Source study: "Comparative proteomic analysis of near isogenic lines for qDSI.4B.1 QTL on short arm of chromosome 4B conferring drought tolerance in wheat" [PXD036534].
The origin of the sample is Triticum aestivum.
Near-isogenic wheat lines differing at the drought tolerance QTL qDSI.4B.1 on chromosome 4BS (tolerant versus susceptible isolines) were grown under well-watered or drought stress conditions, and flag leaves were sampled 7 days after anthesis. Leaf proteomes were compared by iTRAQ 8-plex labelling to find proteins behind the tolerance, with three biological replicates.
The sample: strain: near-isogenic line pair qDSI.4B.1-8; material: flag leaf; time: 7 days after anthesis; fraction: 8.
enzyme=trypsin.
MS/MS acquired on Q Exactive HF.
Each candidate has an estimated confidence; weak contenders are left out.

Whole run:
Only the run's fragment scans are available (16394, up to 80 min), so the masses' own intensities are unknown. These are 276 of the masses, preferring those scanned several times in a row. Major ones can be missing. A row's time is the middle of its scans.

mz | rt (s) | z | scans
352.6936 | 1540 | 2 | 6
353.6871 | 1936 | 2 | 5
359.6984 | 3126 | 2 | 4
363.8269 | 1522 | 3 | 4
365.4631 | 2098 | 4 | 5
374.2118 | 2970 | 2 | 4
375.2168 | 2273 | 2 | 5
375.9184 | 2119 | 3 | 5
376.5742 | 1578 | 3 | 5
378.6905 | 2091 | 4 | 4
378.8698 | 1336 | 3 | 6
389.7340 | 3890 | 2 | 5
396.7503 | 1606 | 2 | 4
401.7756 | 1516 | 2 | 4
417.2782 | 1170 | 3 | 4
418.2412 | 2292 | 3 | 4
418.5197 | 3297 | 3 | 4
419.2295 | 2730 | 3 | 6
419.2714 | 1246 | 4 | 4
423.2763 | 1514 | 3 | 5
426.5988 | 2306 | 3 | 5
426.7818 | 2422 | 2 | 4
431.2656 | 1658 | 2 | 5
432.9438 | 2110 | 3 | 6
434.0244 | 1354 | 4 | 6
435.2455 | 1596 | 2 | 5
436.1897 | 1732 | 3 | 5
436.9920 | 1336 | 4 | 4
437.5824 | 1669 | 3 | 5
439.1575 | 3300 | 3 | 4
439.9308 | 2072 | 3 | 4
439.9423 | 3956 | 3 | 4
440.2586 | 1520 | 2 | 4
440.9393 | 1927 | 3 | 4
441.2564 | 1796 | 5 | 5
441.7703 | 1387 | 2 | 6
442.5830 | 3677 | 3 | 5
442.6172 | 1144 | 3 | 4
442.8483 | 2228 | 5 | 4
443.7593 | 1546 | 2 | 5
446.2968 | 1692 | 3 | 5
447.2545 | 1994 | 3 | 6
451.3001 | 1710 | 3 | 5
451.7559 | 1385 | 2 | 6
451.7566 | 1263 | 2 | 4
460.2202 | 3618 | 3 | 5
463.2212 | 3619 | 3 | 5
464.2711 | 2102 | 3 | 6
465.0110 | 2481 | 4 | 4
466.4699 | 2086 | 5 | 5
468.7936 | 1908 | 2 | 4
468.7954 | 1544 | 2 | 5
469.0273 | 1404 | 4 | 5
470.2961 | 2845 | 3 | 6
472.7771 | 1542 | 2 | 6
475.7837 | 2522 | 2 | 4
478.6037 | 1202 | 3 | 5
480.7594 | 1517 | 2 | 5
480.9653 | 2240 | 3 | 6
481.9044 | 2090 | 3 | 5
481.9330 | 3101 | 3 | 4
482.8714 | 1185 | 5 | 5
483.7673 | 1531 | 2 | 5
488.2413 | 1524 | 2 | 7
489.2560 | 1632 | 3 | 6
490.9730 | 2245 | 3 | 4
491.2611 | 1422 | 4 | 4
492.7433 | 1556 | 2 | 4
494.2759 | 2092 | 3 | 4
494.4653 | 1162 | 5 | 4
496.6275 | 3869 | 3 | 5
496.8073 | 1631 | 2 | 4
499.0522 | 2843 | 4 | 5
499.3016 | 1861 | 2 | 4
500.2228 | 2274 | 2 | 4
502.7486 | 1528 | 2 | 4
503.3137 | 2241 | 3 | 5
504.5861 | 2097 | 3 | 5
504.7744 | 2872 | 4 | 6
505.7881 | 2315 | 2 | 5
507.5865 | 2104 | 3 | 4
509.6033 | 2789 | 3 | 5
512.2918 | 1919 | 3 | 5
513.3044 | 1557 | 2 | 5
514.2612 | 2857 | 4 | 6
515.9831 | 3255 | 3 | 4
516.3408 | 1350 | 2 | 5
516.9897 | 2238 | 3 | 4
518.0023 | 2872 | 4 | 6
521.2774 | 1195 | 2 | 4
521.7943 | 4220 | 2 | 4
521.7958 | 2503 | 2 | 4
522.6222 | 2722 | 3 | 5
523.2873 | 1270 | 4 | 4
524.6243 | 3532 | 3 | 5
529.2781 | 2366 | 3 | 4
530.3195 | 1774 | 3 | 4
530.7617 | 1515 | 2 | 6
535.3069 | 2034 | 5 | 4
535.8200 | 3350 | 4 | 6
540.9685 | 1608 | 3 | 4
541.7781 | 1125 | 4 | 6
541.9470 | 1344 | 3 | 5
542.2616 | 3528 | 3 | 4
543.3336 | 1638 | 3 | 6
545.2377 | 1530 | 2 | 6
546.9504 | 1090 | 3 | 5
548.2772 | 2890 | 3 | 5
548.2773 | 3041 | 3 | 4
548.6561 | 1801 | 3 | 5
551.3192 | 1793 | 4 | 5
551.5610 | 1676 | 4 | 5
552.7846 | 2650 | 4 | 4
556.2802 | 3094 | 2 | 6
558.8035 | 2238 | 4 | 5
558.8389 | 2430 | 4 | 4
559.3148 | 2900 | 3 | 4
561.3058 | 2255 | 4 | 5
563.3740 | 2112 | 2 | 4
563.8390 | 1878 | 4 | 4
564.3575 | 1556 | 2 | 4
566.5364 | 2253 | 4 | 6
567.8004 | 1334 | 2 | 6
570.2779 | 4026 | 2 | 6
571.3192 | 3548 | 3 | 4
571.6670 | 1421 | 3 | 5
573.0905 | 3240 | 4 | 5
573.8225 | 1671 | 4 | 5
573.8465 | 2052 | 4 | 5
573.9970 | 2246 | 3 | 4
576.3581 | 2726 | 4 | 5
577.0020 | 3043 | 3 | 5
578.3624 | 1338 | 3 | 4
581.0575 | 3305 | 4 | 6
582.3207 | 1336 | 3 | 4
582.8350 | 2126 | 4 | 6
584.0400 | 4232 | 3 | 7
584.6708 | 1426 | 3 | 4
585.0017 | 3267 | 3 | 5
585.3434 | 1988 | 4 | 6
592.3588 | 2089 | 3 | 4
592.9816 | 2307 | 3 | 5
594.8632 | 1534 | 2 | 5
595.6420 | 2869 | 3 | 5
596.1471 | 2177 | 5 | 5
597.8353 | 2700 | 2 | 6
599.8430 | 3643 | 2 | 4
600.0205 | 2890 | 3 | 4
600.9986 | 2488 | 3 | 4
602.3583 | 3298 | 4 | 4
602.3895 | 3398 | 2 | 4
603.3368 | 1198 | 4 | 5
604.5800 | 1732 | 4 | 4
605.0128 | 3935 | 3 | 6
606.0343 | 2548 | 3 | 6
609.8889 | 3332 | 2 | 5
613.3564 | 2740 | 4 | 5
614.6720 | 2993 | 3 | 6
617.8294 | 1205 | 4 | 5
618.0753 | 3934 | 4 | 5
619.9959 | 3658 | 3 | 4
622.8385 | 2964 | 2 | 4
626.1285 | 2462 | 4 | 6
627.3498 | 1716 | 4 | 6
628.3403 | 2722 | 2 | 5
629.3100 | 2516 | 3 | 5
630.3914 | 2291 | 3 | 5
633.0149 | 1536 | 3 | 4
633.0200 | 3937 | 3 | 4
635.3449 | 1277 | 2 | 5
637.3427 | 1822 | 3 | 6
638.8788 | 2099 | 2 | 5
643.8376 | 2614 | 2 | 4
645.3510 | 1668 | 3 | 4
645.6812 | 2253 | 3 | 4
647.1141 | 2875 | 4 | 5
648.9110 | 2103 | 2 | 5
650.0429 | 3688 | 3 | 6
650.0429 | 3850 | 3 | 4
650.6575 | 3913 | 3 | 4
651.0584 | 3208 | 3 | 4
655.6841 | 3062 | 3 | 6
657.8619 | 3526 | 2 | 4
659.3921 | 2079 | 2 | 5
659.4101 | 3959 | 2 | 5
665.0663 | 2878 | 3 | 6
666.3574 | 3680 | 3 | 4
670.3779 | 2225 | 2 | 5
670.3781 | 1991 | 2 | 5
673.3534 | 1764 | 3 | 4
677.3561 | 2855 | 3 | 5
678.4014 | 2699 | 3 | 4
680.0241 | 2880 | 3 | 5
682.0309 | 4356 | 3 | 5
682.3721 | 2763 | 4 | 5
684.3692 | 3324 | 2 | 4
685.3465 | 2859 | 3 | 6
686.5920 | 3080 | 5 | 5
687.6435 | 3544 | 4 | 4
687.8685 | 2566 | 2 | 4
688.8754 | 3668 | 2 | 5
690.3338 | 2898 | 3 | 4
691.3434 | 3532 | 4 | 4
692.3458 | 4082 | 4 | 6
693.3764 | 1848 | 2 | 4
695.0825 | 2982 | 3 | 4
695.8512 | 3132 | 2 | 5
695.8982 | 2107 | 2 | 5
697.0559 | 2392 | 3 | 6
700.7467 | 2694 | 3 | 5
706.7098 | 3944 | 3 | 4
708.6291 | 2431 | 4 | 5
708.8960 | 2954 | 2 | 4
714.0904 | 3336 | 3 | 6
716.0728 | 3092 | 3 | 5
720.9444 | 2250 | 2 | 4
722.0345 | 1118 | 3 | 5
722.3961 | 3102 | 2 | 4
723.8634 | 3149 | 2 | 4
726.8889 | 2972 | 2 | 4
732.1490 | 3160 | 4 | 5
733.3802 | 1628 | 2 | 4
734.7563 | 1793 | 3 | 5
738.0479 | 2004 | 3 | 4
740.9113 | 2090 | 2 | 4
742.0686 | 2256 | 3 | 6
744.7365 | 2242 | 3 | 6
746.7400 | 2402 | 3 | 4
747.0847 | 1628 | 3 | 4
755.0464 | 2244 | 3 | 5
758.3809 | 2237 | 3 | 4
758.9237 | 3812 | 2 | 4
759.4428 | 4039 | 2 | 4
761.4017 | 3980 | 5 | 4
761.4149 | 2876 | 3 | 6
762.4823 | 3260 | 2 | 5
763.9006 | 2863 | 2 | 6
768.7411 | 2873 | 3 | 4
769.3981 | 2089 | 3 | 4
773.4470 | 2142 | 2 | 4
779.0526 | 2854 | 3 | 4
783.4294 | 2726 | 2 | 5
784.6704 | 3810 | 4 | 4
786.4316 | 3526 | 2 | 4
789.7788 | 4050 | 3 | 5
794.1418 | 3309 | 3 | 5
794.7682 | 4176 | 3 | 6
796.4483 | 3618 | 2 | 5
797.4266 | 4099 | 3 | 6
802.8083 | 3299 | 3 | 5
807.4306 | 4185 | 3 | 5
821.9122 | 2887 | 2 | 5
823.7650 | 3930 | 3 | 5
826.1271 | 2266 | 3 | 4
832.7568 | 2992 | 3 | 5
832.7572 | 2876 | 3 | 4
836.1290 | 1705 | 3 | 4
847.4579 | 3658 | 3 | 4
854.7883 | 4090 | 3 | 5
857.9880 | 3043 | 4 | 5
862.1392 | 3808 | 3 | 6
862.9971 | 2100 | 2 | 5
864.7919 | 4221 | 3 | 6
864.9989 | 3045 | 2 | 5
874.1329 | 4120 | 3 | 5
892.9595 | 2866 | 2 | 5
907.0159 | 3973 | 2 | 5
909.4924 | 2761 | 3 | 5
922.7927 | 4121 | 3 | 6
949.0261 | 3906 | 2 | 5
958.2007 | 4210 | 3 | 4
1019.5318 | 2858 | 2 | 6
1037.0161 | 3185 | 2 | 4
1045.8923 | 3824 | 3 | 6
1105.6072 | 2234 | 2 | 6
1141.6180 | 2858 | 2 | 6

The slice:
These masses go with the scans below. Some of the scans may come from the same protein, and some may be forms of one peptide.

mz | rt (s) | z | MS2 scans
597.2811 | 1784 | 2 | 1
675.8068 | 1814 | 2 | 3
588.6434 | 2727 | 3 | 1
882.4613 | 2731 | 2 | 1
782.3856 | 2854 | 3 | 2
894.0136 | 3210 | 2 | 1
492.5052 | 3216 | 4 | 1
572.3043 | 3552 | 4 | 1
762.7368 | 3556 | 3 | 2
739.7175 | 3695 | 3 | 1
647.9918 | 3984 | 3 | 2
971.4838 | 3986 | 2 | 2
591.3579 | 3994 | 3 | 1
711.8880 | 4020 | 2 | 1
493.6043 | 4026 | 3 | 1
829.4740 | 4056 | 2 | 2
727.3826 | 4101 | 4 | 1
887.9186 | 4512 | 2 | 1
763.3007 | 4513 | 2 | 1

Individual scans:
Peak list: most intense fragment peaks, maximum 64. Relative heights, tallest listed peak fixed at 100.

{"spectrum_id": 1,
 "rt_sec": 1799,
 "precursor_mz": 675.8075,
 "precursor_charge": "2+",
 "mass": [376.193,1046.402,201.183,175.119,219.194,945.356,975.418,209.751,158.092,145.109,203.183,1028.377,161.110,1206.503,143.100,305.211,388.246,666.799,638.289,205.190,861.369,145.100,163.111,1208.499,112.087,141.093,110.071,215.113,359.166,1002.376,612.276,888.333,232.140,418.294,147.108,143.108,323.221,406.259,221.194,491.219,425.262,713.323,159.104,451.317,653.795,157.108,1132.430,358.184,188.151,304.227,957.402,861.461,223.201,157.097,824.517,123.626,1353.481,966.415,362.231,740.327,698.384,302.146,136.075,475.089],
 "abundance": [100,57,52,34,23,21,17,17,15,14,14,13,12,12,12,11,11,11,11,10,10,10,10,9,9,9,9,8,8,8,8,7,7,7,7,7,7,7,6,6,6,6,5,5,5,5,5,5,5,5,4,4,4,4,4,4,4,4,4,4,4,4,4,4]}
Sequences that fit:
* (+304.21)-TGC(+45.99)TFDGSGR (very strong)
Ion assignments: 112.087 [immonium R-NH3], 157.108 [y1-H2O], 158.092 [y1-NH3], 175.119 [y1], 215.113 [y2-NH3], 232.140 [y2], 302.146 [y3-NH3], 305.211 [cleaved tag], 358.184 [y4-H2O], 359.166 [y4-NH3], 376.193 [y4], 406.259 [b1], 491.219 [y5], 612.276 [b3], 638.289 [y6], 666.799 [precursor-H2O++], 713.323 [b4], 888.333 [y8], 945.356 [y9], 957.402 [b6-H2O], 975.418 [b6]

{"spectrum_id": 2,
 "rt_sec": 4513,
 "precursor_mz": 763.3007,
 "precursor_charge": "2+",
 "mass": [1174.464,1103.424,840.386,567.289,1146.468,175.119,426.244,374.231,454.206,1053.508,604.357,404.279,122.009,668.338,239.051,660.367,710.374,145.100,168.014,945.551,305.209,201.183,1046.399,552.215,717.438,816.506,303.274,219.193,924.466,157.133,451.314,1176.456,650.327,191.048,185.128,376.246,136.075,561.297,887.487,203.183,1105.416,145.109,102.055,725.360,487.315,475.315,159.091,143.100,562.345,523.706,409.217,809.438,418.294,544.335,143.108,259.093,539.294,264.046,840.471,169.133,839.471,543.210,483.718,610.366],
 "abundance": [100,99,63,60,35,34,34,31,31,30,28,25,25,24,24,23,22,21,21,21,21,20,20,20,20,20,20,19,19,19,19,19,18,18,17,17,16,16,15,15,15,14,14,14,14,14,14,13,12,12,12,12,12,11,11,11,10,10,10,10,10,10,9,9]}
Sequences that fit:
* (+304.21)-C(+45.99)ITGDC(+45.99)GGALAC(+45.99) (very strong)
Ion assignments: 168.014 [y1], 239.051 [y2], 264.046 [internal C(+45.99)GG], 305.209 [cleaved tag], 454.206 [b1], 539.294 [a2], 567.289 [b2], 650.327 [b3-H2O], 668.338 [b3], 725.360 [b4], 840.386 [b5], 1046.399 [b7], 1103.424 [b8], 1146.468 [a9], 1174.464 [b9]

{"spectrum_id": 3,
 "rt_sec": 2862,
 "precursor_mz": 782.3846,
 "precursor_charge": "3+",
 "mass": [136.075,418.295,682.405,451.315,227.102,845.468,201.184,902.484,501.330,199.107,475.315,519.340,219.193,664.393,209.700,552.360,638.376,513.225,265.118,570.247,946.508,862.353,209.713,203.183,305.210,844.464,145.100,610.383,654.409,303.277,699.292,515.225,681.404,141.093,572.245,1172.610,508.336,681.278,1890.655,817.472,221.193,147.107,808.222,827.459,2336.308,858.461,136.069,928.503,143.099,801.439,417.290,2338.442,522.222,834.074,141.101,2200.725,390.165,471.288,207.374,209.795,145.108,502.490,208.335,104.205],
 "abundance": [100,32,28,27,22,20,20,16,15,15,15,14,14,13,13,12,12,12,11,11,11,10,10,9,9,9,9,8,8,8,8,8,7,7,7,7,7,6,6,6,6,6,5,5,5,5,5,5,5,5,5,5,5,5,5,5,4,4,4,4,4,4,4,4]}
Sequences that fit: no peptide assigned

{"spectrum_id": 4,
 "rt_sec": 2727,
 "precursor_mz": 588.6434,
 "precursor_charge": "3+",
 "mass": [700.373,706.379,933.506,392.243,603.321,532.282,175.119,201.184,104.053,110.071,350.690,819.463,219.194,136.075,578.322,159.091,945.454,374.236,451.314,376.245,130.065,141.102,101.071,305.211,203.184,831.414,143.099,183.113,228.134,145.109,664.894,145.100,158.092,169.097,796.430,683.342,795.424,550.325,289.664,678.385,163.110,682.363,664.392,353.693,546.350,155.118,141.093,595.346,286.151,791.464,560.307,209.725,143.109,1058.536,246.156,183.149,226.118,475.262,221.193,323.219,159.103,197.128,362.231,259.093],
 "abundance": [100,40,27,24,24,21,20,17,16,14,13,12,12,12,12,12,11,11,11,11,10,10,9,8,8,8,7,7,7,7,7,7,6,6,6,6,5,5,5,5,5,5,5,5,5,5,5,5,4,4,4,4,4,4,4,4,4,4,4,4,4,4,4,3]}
Sequences that fit:
* (+304.21)-SWQLNMPAGTAGAR (very strong)
Ion assignments: 101.071 [immonium Q], 104.053 [immonium M], 141.102 [internal PA-CO], 158.092 [y1-NH3], 159.091 [immonium W], 169.097 [internal PA], 175.119 [y1], 226.118 [internal PAG], 228.134 [internal LN], 246.156 [y2], 286.151 [y3-NH3], 305.211 [cleaved tag], 350.690 [y8++], 392.243 [b1], 475.262 [y5], 532.282 [y6], 550.325 [a2], 560.307 [b2-H2O], 578.322 [b2], 603.321 [y7], 678.385 [a3], 682.363 [y8-H2O], 683.342 [y8-NH3], 700.373 [y8], 706.379 [b3], 791.464 [a4], 819.463 [b4], 831.414 [y9], 933.506 [b5], 945.454 [y10], 1058.536 [y11]

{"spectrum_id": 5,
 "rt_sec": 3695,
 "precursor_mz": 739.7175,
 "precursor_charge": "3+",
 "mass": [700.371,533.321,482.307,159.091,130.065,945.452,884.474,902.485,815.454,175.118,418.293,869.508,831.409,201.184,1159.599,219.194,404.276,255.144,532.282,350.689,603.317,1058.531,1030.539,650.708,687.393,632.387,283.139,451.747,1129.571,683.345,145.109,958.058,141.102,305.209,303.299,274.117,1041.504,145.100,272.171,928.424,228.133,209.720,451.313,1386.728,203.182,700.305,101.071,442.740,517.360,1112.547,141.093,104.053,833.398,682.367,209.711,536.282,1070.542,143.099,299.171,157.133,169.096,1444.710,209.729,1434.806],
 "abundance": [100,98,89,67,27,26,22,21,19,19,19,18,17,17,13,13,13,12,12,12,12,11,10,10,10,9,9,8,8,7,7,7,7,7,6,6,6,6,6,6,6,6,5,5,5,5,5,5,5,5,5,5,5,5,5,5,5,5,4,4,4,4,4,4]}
Sequences that fit:
* (+304.21)-LDPGQSWALNMPAGTAGAR (very strong)
Ion assignments: 101.071 [immonium Q], 104.053 [immonium M], 141.102 [internal PA-CO], 159.091 [immonium W], 169.096 [internal PA], 175.118 [y1], 228.133 [internal LN], 274.117 [internal SW], 283.139 [internal PGQ], 299.171 [internal ALN], 305.209 [cleaved tag], 350.689 [y8++], 418.293 [b1], 532.282 [y6], 533.321 [b2], 603.317 [y7], 682.367 [y8-H2O], 683.345 [y8-NH3], 687.393 [b4], 700.371 [y8], 815.454 [b5], 831.409 [y9], 884.474 [b6-H2O], 902.485 [b6], 928.424 [y10-NH3], 945.452 [y10], 1041.504 [y11-NH3], 1058.531 [y11], 1070.542 [b7-H2O], 1112.547 [y12-NH3], 1129.571 [y12], 1159.599 [b8], 1386.728 [b10]

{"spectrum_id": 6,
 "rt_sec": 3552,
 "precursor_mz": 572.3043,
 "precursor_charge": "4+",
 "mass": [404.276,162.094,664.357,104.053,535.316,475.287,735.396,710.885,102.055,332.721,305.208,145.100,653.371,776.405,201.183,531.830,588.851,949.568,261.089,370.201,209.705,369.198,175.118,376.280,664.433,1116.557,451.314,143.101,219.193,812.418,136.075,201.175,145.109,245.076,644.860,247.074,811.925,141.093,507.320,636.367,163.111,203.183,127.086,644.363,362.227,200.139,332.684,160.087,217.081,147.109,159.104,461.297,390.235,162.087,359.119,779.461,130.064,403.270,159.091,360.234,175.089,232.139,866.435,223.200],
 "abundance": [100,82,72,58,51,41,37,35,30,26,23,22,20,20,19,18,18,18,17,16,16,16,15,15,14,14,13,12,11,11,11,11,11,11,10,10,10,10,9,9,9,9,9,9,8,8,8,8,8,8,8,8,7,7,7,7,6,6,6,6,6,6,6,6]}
Sequences that fit:
* (+304.21)-VMEAMDENLGLDK(+304.21)GR (very strong)
Ion assignments: 102.055 [immonium E], 104.053 [immonium M], 175.118 [y1], 217.081 [internal DE-CO], 232.139 [y2], 245.076 [internal DE], 247.074 [internal MD], 261.089 [internal ME], 305.208 [cleaved tag], 332.721 [y3++], 359.119 [internal DEN], 376.280 [a1], 390.235 [y4++], 404.276 [b1], 475.287 [y6++], 507.320 [a2], 531.830 [y7++], 535.316 [b2], 588.851 [y8++], 636.367 [a3], 644.363 [y9-H2O++], 644.860 [y9-NH3++], 653.371 [y9++], 664.357 [b3], 664.433 [y3], 710.885 [y10++], 735.396 [b4], 776.405 [y11++], 779.461 [y4], 811.925 [y12++], 866.435 [b5], 949.568 [y6]

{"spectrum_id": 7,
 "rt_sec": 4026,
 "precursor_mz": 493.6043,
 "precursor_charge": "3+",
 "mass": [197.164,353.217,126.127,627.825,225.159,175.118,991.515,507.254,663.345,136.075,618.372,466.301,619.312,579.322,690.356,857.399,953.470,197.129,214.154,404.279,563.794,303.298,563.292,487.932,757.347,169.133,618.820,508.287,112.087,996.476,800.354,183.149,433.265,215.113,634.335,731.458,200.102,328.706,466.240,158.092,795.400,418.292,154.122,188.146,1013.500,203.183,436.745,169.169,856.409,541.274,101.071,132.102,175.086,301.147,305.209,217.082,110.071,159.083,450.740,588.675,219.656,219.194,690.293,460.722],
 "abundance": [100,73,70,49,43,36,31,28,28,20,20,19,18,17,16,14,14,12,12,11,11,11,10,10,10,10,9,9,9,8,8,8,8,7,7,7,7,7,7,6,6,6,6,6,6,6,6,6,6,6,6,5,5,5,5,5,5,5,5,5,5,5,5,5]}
Sequences that fit: no reliable match

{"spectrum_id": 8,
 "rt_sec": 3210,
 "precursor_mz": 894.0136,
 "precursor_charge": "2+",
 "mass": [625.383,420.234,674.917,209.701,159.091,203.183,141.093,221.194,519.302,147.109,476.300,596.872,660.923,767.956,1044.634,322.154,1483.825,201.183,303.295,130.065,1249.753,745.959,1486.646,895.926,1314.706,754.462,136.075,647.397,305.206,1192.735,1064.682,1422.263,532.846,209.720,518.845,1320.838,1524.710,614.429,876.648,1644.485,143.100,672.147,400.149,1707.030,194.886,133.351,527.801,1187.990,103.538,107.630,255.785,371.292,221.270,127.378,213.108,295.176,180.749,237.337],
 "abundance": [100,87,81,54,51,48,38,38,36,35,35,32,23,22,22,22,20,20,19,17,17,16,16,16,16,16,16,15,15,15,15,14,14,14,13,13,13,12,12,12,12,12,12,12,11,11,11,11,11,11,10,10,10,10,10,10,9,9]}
Sequences that fit: unassigned

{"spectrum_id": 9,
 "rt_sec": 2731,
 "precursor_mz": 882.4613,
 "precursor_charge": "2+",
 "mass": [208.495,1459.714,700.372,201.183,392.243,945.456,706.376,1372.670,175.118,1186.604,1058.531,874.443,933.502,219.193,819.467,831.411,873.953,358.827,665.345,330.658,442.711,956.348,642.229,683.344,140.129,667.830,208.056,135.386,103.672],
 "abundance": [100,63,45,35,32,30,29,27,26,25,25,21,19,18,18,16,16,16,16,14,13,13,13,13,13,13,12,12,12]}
The same neutral mass as scan 4, at another charge and at about the same time. Recurring here: scan 4's b3, b4, b5, y1, y8, y9, y10 and y11.
Sequences that fit:
* (+304.21)-SWQLNMPAGTAGAR (very strong)
Ion assignments: 175.118 [y1], 392.243 [b1], 683.344 [y8-NH3], 700.372 [y8], 706.376 [b3], 819.467 [b4], 831.411 [y9], 873.953 [precursor-NH3++], 933.502 [b5], 945.456 [y10], 1058.531 [y11], 1186.604 [y12], 1372.670 [y13]

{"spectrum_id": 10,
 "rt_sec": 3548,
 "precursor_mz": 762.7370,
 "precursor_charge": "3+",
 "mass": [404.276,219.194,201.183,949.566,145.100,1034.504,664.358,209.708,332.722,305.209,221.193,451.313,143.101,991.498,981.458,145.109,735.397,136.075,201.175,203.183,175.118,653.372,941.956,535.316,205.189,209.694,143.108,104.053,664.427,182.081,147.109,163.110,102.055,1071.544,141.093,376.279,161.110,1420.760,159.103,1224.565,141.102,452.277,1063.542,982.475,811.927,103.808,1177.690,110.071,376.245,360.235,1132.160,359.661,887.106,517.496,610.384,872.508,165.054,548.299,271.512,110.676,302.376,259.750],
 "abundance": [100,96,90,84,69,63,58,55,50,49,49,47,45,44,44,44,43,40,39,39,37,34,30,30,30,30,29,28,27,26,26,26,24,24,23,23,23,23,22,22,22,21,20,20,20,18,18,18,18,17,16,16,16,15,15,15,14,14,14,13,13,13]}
Same neutral mass as scan 6, at another charge and at about the same time. Recurring here: that scan's b3, b4, y1, y3, y3++, y6, y9++ and y12++.
Sequences that fit:
* (+304.21)-VMEAMDENLGLDK(+304.21)GR (very strong)
Ion assignments: 102.055 [immonium E], 104.053 [immonium M], 175.118 [y1], 305.209 [cleaved tag], 332.722 [y3++], 376.279 [a1], 404.276 [b1], 535.316 [b2], 653.372 [y9++], 664.358 [b3], 664.427 [y3], 735.397 [b4], 811.927 [y12++], 941.956 [y14++], 949.566 [y6], 981.458 [b6], 1224.565 [b8], 1420.760 [y10]

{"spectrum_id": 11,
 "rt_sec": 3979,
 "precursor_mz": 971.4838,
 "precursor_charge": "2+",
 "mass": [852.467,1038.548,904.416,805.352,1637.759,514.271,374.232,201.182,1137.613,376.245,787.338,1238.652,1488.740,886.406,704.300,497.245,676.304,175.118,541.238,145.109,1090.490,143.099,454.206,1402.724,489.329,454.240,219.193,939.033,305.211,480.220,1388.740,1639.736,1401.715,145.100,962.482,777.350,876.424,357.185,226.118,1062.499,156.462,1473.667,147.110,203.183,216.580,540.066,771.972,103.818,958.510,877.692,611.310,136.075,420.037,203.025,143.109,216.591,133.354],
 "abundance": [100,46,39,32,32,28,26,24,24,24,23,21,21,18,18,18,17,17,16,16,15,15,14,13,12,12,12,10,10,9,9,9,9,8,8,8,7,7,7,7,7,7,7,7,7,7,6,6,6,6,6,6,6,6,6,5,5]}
Sequences that fit:
* (+304.21)-C(+45.99)SYTVWPGALPGGGAR (very strong)
Ion assignments: 136.075 [immonium Y], 175.118 [y1], 226.118 [internal PGA], 305.211 [cleaved tag], 454.206 [b1], 497.245 [y6-NH3], 514.271 [y6], 541.238 [b2], 611.310 [y13-NH3++], 676.304 [a3], 704.300 [b3], 777.350 [a4], 787.338 [b4-H2O], 805.352 [b4], 852.467 [y10], 876.424 [a5], 886.406 [b5-H2O], 904.416 [b5], 962.482 [precursor-H2O++], 1038.548 [y11], 1062.499 [a6], 1090.490 [b6], 1137.613 [y12], 1238.652 [y13], 1401.715 [y14], 1402.724 [y14 13C], 1488.740 [y15]

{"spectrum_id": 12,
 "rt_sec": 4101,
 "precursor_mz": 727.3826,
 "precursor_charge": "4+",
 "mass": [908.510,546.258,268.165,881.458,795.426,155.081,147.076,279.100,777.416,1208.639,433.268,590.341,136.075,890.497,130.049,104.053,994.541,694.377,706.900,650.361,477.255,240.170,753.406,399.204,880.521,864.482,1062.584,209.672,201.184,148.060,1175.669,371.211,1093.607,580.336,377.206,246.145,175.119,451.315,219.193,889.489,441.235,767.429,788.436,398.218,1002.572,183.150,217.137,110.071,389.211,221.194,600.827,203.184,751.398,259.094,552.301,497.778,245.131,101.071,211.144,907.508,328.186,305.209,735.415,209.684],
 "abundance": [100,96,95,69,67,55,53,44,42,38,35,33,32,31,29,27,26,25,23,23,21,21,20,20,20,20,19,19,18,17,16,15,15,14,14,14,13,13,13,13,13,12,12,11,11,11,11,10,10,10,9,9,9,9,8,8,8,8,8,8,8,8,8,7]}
Sequences that fit: unknown

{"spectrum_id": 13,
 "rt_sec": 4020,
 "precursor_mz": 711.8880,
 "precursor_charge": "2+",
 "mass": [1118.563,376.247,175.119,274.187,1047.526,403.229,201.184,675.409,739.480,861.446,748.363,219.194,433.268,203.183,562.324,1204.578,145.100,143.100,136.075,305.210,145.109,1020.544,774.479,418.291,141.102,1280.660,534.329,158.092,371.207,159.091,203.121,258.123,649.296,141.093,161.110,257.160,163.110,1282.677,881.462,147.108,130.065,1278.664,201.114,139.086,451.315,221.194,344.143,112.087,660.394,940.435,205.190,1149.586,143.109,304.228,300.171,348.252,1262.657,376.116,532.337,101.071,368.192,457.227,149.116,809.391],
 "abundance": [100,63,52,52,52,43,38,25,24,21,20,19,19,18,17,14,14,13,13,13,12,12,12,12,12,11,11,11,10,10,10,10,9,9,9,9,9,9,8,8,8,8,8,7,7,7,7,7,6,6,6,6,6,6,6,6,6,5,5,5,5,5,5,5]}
Sequences that fit:
* (+304.21)-AWLVMDEVR (very strong)
Ion assignments: 112.087 [immonium R-NH3], 158.092 [y1-NH3], 159.091 [immonium W], 175.119 [y1], 257.160 [y2-NH3], 274.187 [y2], 300.171 [internal WL], 305.210 [cleaved tag], 344.143 [internal DEV], 348.252 [a1], 376.116 [internal MDE], 376.247 [b1], 403.229 [y3], 534.329 [a2], 562.324 [b2], 649.296 [y5], 675.409 [b3], 748.363 [y6], 774.479 [b4], 861.446 [y7], 1020.544 [b6], 1047.526 [y8], 1149.586 [b7]

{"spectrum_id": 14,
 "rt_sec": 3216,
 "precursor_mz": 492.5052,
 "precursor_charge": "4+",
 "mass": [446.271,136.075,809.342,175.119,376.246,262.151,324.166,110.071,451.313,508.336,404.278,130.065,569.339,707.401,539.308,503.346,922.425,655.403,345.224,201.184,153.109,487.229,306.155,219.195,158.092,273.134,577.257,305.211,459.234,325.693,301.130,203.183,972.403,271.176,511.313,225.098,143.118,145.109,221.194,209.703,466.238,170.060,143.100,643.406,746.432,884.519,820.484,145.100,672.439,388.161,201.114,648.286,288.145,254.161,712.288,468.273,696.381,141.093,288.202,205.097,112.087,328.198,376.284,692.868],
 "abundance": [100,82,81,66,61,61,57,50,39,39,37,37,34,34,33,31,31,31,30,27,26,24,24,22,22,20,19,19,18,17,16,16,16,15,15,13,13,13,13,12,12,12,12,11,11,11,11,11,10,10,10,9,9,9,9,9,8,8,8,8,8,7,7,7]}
Sequences that fit:
* VSHYPPC(+45.99)PRPDLITGLR (very strong)
Ion assignments: 110.071 [immonium H], 112.087 [immonium R-NH3], 136.075 [immonium Y], 158.092 [y1-NH3], 175.119 [y1], 271.176 [y2-NH3], 288.202 [y2], 306.155 [b3-H2O], 324.166 [b3], 328.198 [y3-NH3], 345.224 [y3], 388.161 [internal SHY], 446.271 [y4], 459.234 [a4], 466.238 [internal PRPD], 487.229 [b4], 569.339 [y10++], 648.286 [b11++], 672.439 [y6], 712.288 [internal PC(+45.99)PRPD], 884.519 [y8]

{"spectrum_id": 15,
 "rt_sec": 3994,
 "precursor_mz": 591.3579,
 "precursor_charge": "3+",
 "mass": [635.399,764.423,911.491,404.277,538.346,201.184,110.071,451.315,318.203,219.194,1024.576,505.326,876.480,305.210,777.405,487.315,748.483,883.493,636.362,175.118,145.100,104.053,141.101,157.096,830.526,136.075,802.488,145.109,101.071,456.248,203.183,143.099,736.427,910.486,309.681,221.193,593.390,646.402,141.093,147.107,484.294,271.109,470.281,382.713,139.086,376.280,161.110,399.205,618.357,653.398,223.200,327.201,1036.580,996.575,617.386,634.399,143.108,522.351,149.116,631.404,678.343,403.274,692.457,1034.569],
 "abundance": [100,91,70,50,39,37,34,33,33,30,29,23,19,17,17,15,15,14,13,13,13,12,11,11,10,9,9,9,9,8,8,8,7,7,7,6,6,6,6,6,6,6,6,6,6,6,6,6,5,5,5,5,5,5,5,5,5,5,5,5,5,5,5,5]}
Sequences that fit:
* (+304.21)-VTMQFLLPSK(+304.21) (very strong)
Ion assignments: 101.071 [immonium Q], 104.053 [immonium M], 305.210 [cleaved tag], 318.203 [y3++], 376.280 [a1], 404.277 [b1], 451.315 [y1], 487.315 [b2-H2O], 505.326 [b2], 538.346 [y2], 617.386 [y3-H2O], 618.357 [b3-H2O], 635.399 [y3], 636.362 [b3], 736.427 [a4], 748.483 [y4], 764.423 [b4], 883.493 [a5], 911.491 [b5], 996.575 [a6], 1024.576 [b6]

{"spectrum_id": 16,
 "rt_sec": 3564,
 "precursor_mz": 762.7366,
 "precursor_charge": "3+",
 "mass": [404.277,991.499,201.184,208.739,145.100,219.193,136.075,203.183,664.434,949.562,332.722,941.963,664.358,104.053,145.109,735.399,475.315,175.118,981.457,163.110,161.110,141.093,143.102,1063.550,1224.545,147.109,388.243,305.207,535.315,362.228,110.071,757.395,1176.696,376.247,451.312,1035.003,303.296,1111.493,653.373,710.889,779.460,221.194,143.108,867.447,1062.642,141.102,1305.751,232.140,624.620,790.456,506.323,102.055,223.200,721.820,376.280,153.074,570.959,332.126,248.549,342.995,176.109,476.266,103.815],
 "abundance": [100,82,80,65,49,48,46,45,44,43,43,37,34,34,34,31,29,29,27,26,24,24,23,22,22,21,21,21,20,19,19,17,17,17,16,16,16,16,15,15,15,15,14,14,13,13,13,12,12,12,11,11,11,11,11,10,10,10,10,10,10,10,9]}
Same neutral mass as scan 6, in a different charge state and at about the same time. Shared peaks include scan 6's y1, y2, y3, y3++, y4, y6, y9++ and y10++.
Sequences that fit:
* (+304.21)-VMEAMDENLGLDK(+304.21)GR (very strong)
Ion assignments: 102.055 [immonium E], 104.053 [immonium M], 175.118 [y1], 232.140 [y2], 332.126 [internal MEA], 332.722 [y3++], 376.280 [a1], 404.277 [b1], 535.315 [b2], 653.373 [y9++], 664.358 [b3], 664.434 [y3], 710.889 [y10++], 735.399 [b4], 779.460 [y4], 867.447 [y13-H2O++], 941.963 [y14++], 949.562 [y6], 981.457 [b6], 1062.642 [y7], 1176.696 [y8], 1224.545 [b8], 1305.751 [y9]

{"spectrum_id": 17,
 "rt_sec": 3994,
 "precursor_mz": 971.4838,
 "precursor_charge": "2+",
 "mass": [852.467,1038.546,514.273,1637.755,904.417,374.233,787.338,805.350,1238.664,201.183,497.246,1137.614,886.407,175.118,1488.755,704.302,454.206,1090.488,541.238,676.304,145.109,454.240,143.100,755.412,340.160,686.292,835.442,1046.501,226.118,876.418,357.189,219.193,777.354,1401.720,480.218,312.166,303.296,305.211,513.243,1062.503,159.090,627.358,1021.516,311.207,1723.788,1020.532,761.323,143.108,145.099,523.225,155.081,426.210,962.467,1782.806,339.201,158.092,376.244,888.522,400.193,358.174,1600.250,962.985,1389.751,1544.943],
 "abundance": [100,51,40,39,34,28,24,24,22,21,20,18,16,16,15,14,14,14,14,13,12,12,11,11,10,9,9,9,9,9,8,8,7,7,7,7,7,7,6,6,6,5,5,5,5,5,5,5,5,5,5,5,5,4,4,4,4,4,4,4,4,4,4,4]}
Same precursor as scan 11 and at about the same time. The peaks in common include that scan's y1, y6, y10, y11, y12, y13, y14 and y15.
Sequences that fit:
* (+304.21)-C(+45.99)SYTVWPGALPGGGAR (very strong)
Ion assignments: 155.081 [internal PG], 158.092 [y1-NH3], 159.090 [immonium W], 175.118 [y1], 226.118 [internal PGA], 305.211 [cleaved tag], 339.201 [internal PGAL], 340.160 [internal PGGGA], 400.193 [y5-NH3], 426.210 [a1], 454.206 [b1], 497.246 [y6-NH3], 513.243 [a2], 514.273 [y6], 523.225 [b2-H2O], 541.238 [b2], 627.358 [y7], 676.304 [a3], 686.292 [b3-H2O], 704.302 [b3], 755.412 [y9], 777.354 [a4], 787.338 [b4-H2O], 805.350 [b4], 835.442 [y10-NH3], 852.467 [y10], 876.418 [a5], 886.407 [b5-H2O], 904.417 [b5], 962.467 [precursor-H2O++], 1021.516 [y11-NH3], 1038.546 [y11], 1062.503 [a6], 1090.488 [b6], 1137.614 [y12], 1238.664 [y13], 1401.720 [y14], 1488.755 [y15]

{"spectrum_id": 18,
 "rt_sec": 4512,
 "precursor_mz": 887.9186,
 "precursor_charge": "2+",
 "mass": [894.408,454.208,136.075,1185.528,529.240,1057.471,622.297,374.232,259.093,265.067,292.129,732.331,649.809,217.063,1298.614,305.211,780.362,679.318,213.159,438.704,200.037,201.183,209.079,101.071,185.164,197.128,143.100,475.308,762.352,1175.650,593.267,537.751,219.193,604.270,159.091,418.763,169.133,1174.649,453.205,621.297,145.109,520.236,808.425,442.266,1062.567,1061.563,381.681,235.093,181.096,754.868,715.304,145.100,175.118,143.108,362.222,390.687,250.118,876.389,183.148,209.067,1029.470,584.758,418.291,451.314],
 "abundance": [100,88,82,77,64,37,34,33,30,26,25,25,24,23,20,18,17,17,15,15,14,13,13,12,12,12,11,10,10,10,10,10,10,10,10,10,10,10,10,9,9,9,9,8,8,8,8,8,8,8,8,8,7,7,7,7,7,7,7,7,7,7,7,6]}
Sequences that fit:
* (+304.21)-C(+45.99)PAGTNYQIVLC(+45.99)P (very strong)
Ion assignments: 101.071 [immonium Q], 136.075 [immonium Y], 185.164 [internal IV-CO], 213.159 [internal IV], 265.067 [y2], 292.129 [internal YQ], 305.211 [cleaved tag], 454.208 [b1], 604.270 [internal PAGTNY], 622.297 [b3], 679.318 [b4], 762.352 [b5-H2O], 780.362 [b5], 894.408 [b6], 1029.470 [a7], 1057.471 [b7], 1185.528 [b8], 1298.614 [b9]

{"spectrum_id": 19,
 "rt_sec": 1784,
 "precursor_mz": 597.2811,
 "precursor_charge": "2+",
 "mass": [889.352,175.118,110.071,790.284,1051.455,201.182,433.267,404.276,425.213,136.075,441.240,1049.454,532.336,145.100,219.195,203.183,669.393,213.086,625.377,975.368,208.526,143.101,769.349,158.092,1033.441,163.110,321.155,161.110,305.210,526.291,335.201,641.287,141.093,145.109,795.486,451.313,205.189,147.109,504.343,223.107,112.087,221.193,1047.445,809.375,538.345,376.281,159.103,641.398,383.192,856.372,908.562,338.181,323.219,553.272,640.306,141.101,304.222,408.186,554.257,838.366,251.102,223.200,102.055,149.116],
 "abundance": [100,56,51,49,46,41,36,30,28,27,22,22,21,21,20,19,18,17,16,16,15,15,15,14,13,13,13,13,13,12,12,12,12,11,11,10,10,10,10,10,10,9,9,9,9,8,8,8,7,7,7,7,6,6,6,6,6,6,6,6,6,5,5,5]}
Sequences that fit:
* (+304.21)-VC(+45.99)SESYR (very strong)
Ion assignments: 102.055 [immonium E], 112.087 [immonium R-NH3], 136.075 [immonium Y], 158.092 [y1-NH3], 175.118 [y1], 305.210 [cleaved tag], 321.155 [y2-NH3], 338.181 [y2], 376.281 [a1], 404.276 [b1], 408.186 [y3-NH3], 425.213 [y3], 553.272 [b2], 554.257 [y4], 640.306 [b3], 641.287 [y5], 769.349 [b4], 790.284 [y6], 838.366 [b5-H2O]
Apparently also in the isolation window: (+304.21)-QVHPDIGISSK(+304.21) (3+, m/z 597.02): 451.313 [y1], 532.336 [b2], 538.345 [y2], 625.377 [y3], 669.393 [b3], 795.486 [y5], 908.562 [y6]

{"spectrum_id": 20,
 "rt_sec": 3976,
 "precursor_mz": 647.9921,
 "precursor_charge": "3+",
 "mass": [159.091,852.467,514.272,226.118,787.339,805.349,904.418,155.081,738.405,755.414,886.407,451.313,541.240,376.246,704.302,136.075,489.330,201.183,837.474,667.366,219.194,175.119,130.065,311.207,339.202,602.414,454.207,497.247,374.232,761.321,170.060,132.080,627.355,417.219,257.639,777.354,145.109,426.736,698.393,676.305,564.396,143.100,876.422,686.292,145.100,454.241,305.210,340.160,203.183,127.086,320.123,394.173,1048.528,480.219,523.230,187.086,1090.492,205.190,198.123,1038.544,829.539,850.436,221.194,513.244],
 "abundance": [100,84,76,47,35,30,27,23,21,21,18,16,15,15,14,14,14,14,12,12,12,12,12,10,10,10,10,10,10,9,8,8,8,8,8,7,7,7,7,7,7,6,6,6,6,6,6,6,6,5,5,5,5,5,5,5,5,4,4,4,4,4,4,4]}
Same neutral mass as scan 11, in a different charge state and at about the same time. Recurring here: that scan's b3, b4, b5, b6, y1, y6, y10 and y11.
Sequences that fit:
* (+304.21)-C(+45.99)SYTVWPGALPGGGAR (very strong)
Ion assignments: 127.086 [internal PG-CO], 136.075 [immonium Y], 155.081 [internal PG], 159.091 [immonium W], 175.119 [y1], 226.118 [internal PGA], 257.639 [y6++], 305.210 [cleaved tag], 339.202 [internal PGAL], 340.160 [internal PGGGA], 417.219 [y5], 426.736 [y10++], 454.207 [b1], 497.247 [y6-NH3], 513.244 [a2], 514.272 [y6], 523.230 [b2-H2O], 541.240 [b2], 627.355 [y7], 676.305 [a3], 686.292 [b3-H2O], 698.393 [y8], 704.302 [b3], 755.414 [y9], 777.354 [a4], 787.339 [b4-H2O], 805.349 [b4], 852.467 [y10], 876.422 [a5], 886.407 [b5-H2O], 904.418 [b5], 1038.544 [y11], 1090.492 [b6]

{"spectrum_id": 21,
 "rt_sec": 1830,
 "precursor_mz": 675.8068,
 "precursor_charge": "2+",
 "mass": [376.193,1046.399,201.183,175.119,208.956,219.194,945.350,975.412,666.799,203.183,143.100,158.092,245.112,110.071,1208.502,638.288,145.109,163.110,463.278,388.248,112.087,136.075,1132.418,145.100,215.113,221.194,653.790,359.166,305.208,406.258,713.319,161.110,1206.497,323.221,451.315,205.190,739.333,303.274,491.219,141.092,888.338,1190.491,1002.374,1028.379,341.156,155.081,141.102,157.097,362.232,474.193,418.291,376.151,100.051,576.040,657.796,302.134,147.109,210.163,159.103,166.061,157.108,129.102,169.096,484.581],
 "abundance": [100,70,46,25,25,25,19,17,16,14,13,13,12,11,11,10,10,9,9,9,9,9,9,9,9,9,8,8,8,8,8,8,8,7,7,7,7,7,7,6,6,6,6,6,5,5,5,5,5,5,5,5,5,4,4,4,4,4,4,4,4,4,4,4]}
The same precursor as scan 1. The peaks in common include scan 1's b4, b6, y1, y4, y5, y6, y8 and y9.
Sequences that fit:
* (+304.21)-TGC(+45.99)TFDGSGR (very strong)
Ion assignments: 112.087 [immonium R-NH3], 157.108 [y1-H2O], 158.092 [y1-NH3], 175.119 [y1], 215.113 [y2-NH3], 305.208 [cleaved tag], 359.166 [y4-NH3], 376.193 [y4], 406.258 [b1], 463.278 [b2], 474.193 [y5-NH3], 491.219 [y5], 638.288 [y6], 666.799 [precursor-H2O++], 713.319 [b4], 739.333 [y7], 888.338 [y8], 945.350 [y9], 975.412 [b6]

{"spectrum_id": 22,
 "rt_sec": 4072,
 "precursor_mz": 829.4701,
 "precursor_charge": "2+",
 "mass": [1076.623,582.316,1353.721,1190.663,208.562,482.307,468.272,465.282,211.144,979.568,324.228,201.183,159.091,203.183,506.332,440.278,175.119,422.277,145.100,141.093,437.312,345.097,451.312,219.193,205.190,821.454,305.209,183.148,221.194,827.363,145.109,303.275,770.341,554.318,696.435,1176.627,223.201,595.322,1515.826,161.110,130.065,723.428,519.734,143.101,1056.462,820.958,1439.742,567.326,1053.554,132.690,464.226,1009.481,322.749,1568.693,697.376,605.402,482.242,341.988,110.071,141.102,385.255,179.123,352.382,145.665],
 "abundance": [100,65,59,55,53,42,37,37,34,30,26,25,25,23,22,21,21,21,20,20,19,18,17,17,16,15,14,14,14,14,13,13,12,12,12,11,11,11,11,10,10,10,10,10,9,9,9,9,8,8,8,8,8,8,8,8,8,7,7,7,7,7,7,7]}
Sequences that fit:
* (+304.21)-YNPPWTLPPLR (very strong)
Ion assignments: 159.091 [immonium W], 175.119 [y1], 183.148 [internal LP-CO], 211.144 [internal LP], 305.209 [cleaved tag], 385.255 [y3], 440.278 [a1], 465.282 [y4-NH3], 468.272 [b1], 482.307 [y4], 554.318 [a2], 582.316 [b2], 595.322 [internal PPWTL], 696.435 [y6], 820.958 [precursor-NH3++], 821.454 [precursor-NH3++ 13C], 979.568 [y8], 1076.623 [y9], 1176.627 [b7], 1190.663 [y10], 1353.721 [b9-NH3]

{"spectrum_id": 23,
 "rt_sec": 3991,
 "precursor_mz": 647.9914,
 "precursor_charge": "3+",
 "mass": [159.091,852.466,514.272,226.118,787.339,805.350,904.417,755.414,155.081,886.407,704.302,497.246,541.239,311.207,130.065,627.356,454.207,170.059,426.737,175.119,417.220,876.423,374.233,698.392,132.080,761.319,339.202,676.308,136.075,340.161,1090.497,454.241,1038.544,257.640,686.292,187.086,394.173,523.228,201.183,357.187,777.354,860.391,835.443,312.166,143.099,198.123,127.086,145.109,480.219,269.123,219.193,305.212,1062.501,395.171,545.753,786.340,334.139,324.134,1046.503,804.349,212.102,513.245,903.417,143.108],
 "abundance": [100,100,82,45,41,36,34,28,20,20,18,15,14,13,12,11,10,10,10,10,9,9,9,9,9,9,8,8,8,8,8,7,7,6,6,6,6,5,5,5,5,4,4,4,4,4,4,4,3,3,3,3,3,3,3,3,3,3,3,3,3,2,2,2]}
Same neutral mass as scan 11, in a different charge state and at about the same time. The peaks in common include scan 11's b3, b4, b5, b6, y1, y6, y10 and y11.
Sequences that fit:
* (+304.21)-C(+45.99)SYTVWPGALPGGGAR (very strong)
Ion assignments: 127.086 [internal PG-CO], 136.075 [immonium Y], 155.081 [internal PG], 159.091 [immonium W], 175.119 [y1], 212.102 [internal PGG], 226.118 [internal PGA], 257.640 [y6++], 269.123 [internal PGGG], 305.212 [cleaved tag], 339.202 [internal PGAL], 340.161 [internal PGGGA], 417.220 [y5], 426.737 [y10++], 454.207 [b1], 497.246 [y6-NH3], 513.245 [a2], 514.272 [y6], 523.228 [b2-H2O], 541.239 [b2], 627.356 [y7], 676.308 [a3], 686.292 [b3-H2O], 698.392 [y8], 704.302 [b3], 755.414 [y9], 777.354 [a4], 787.339 [b4-H2O], 805.350 [b4], 835.443 [y10-NH3], 852.466 [y10], 876.423 [a5], 886.407 [b5-H2O], 904.417 [b5], 1038.544 [y11], 1062.501 [a6], 1090.497 [b6]

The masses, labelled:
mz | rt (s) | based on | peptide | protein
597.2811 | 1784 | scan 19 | (+304.21)-VC(+45.99)SESYR | 1-aminocyclopropane-1-carboxylate oxidase (A0A9R1DAI8)
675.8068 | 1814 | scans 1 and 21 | (+304.21)-TGC(+45.99)TFDGSGR | Thaumatin-like protein (A0A3B6LFD2)
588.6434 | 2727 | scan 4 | (+304.21)-SWQLNMPAGTAGAR | Thaumatin-like protein (A0A3B6LFD2)
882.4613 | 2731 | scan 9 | (+304.21)-SWQLNMPAGTAGAR | Thaumatin-like protein (A0A3B6LFD2)
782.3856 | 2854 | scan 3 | unassigned | -
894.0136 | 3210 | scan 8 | unassigned | -
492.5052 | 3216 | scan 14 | VSHYPPC(+45.99)PRPDLITGLR | 1-aminocyclopropane-1-carboxylate oxidase (A0A9R1DAI8)
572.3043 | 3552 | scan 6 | (+304.21)-VMEAMDENLGLDK(+304.21)GR | 1-aminocyclopropane-1-carboxylate oxidase (A0A9R1DAI8)
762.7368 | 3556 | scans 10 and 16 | (+304.21)-VMEAMDENLGLDK(+304.21)GR | 1-aminocyclopropane-1-carboxylate oxidase (A0A9R1DAI8)
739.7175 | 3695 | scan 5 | (+304.21)-LDPGQSWALNMPAGTAGAR | a variant or close relative of Thaumatin-like protein (A0A3B6LFD2)
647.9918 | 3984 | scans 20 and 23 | (+304.21)-C(+45.99)SYTVWPGALPGGGAR | Thaumatin-like protein (A0A3B6LFD2)
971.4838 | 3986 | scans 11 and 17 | (+304.21)-C(+45.99)SYTVWPGALPGGGAR | Thaumatin-like protein (A0A3B6LFD2)
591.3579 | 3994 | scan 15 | (+304.21)-VTMQFLLPSK(+304.21) | SOUL heme-binding protein (A0A9R1JPI8)
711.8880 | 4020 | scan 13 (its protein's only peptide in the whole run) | (+304.21)-AWLVMDEVR | Thioredoxin domain-containing protein (A0A3B6QLP8) (rests on one peptide)
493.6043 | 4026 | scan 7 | unassigned | -
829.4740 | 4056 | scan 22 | (+304.21)-YNPPWTLPPLR | SOUL heme-binding protein (A0A9R1JPI8)
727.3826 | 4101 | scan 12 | unassigned | -
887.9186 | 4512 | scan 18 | (+304.21)-C(+45.99)PAGTNYQIVLC(+45.99)P | Thaumatin-like protein (A0A3B6LFD2)
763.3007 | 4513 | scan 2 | (+304.21)-C(+45.99)ITGDC(+45.99)GGALAC(+45.99) | Thaumatin-like protein (A0A3B6LFD2)

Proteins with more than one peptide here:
- Scans 1, 2, 4, 5, 9, 11, 17, 18, 20, 21 and 23: 6 peptides of Thaumatin-like protein (A0A3B6LFD2) or of its close relatives.
- Scans 6, 10, 14, 16 and 19: 3 peptides of 1-aminocyclopropane-1-carboxylate oxidase (CFC21_005837, A0A9R1DAI8). These scans cover residues 51-57, 130-144 and 163-179 of its 308 residues.
- Scans 15 and 22: 2 peptides of SOUL heme-binding protein (CFC21_036948, A0A9R1JPI8). These scans cover residues 131-140 and 206-216 of its 225 residues.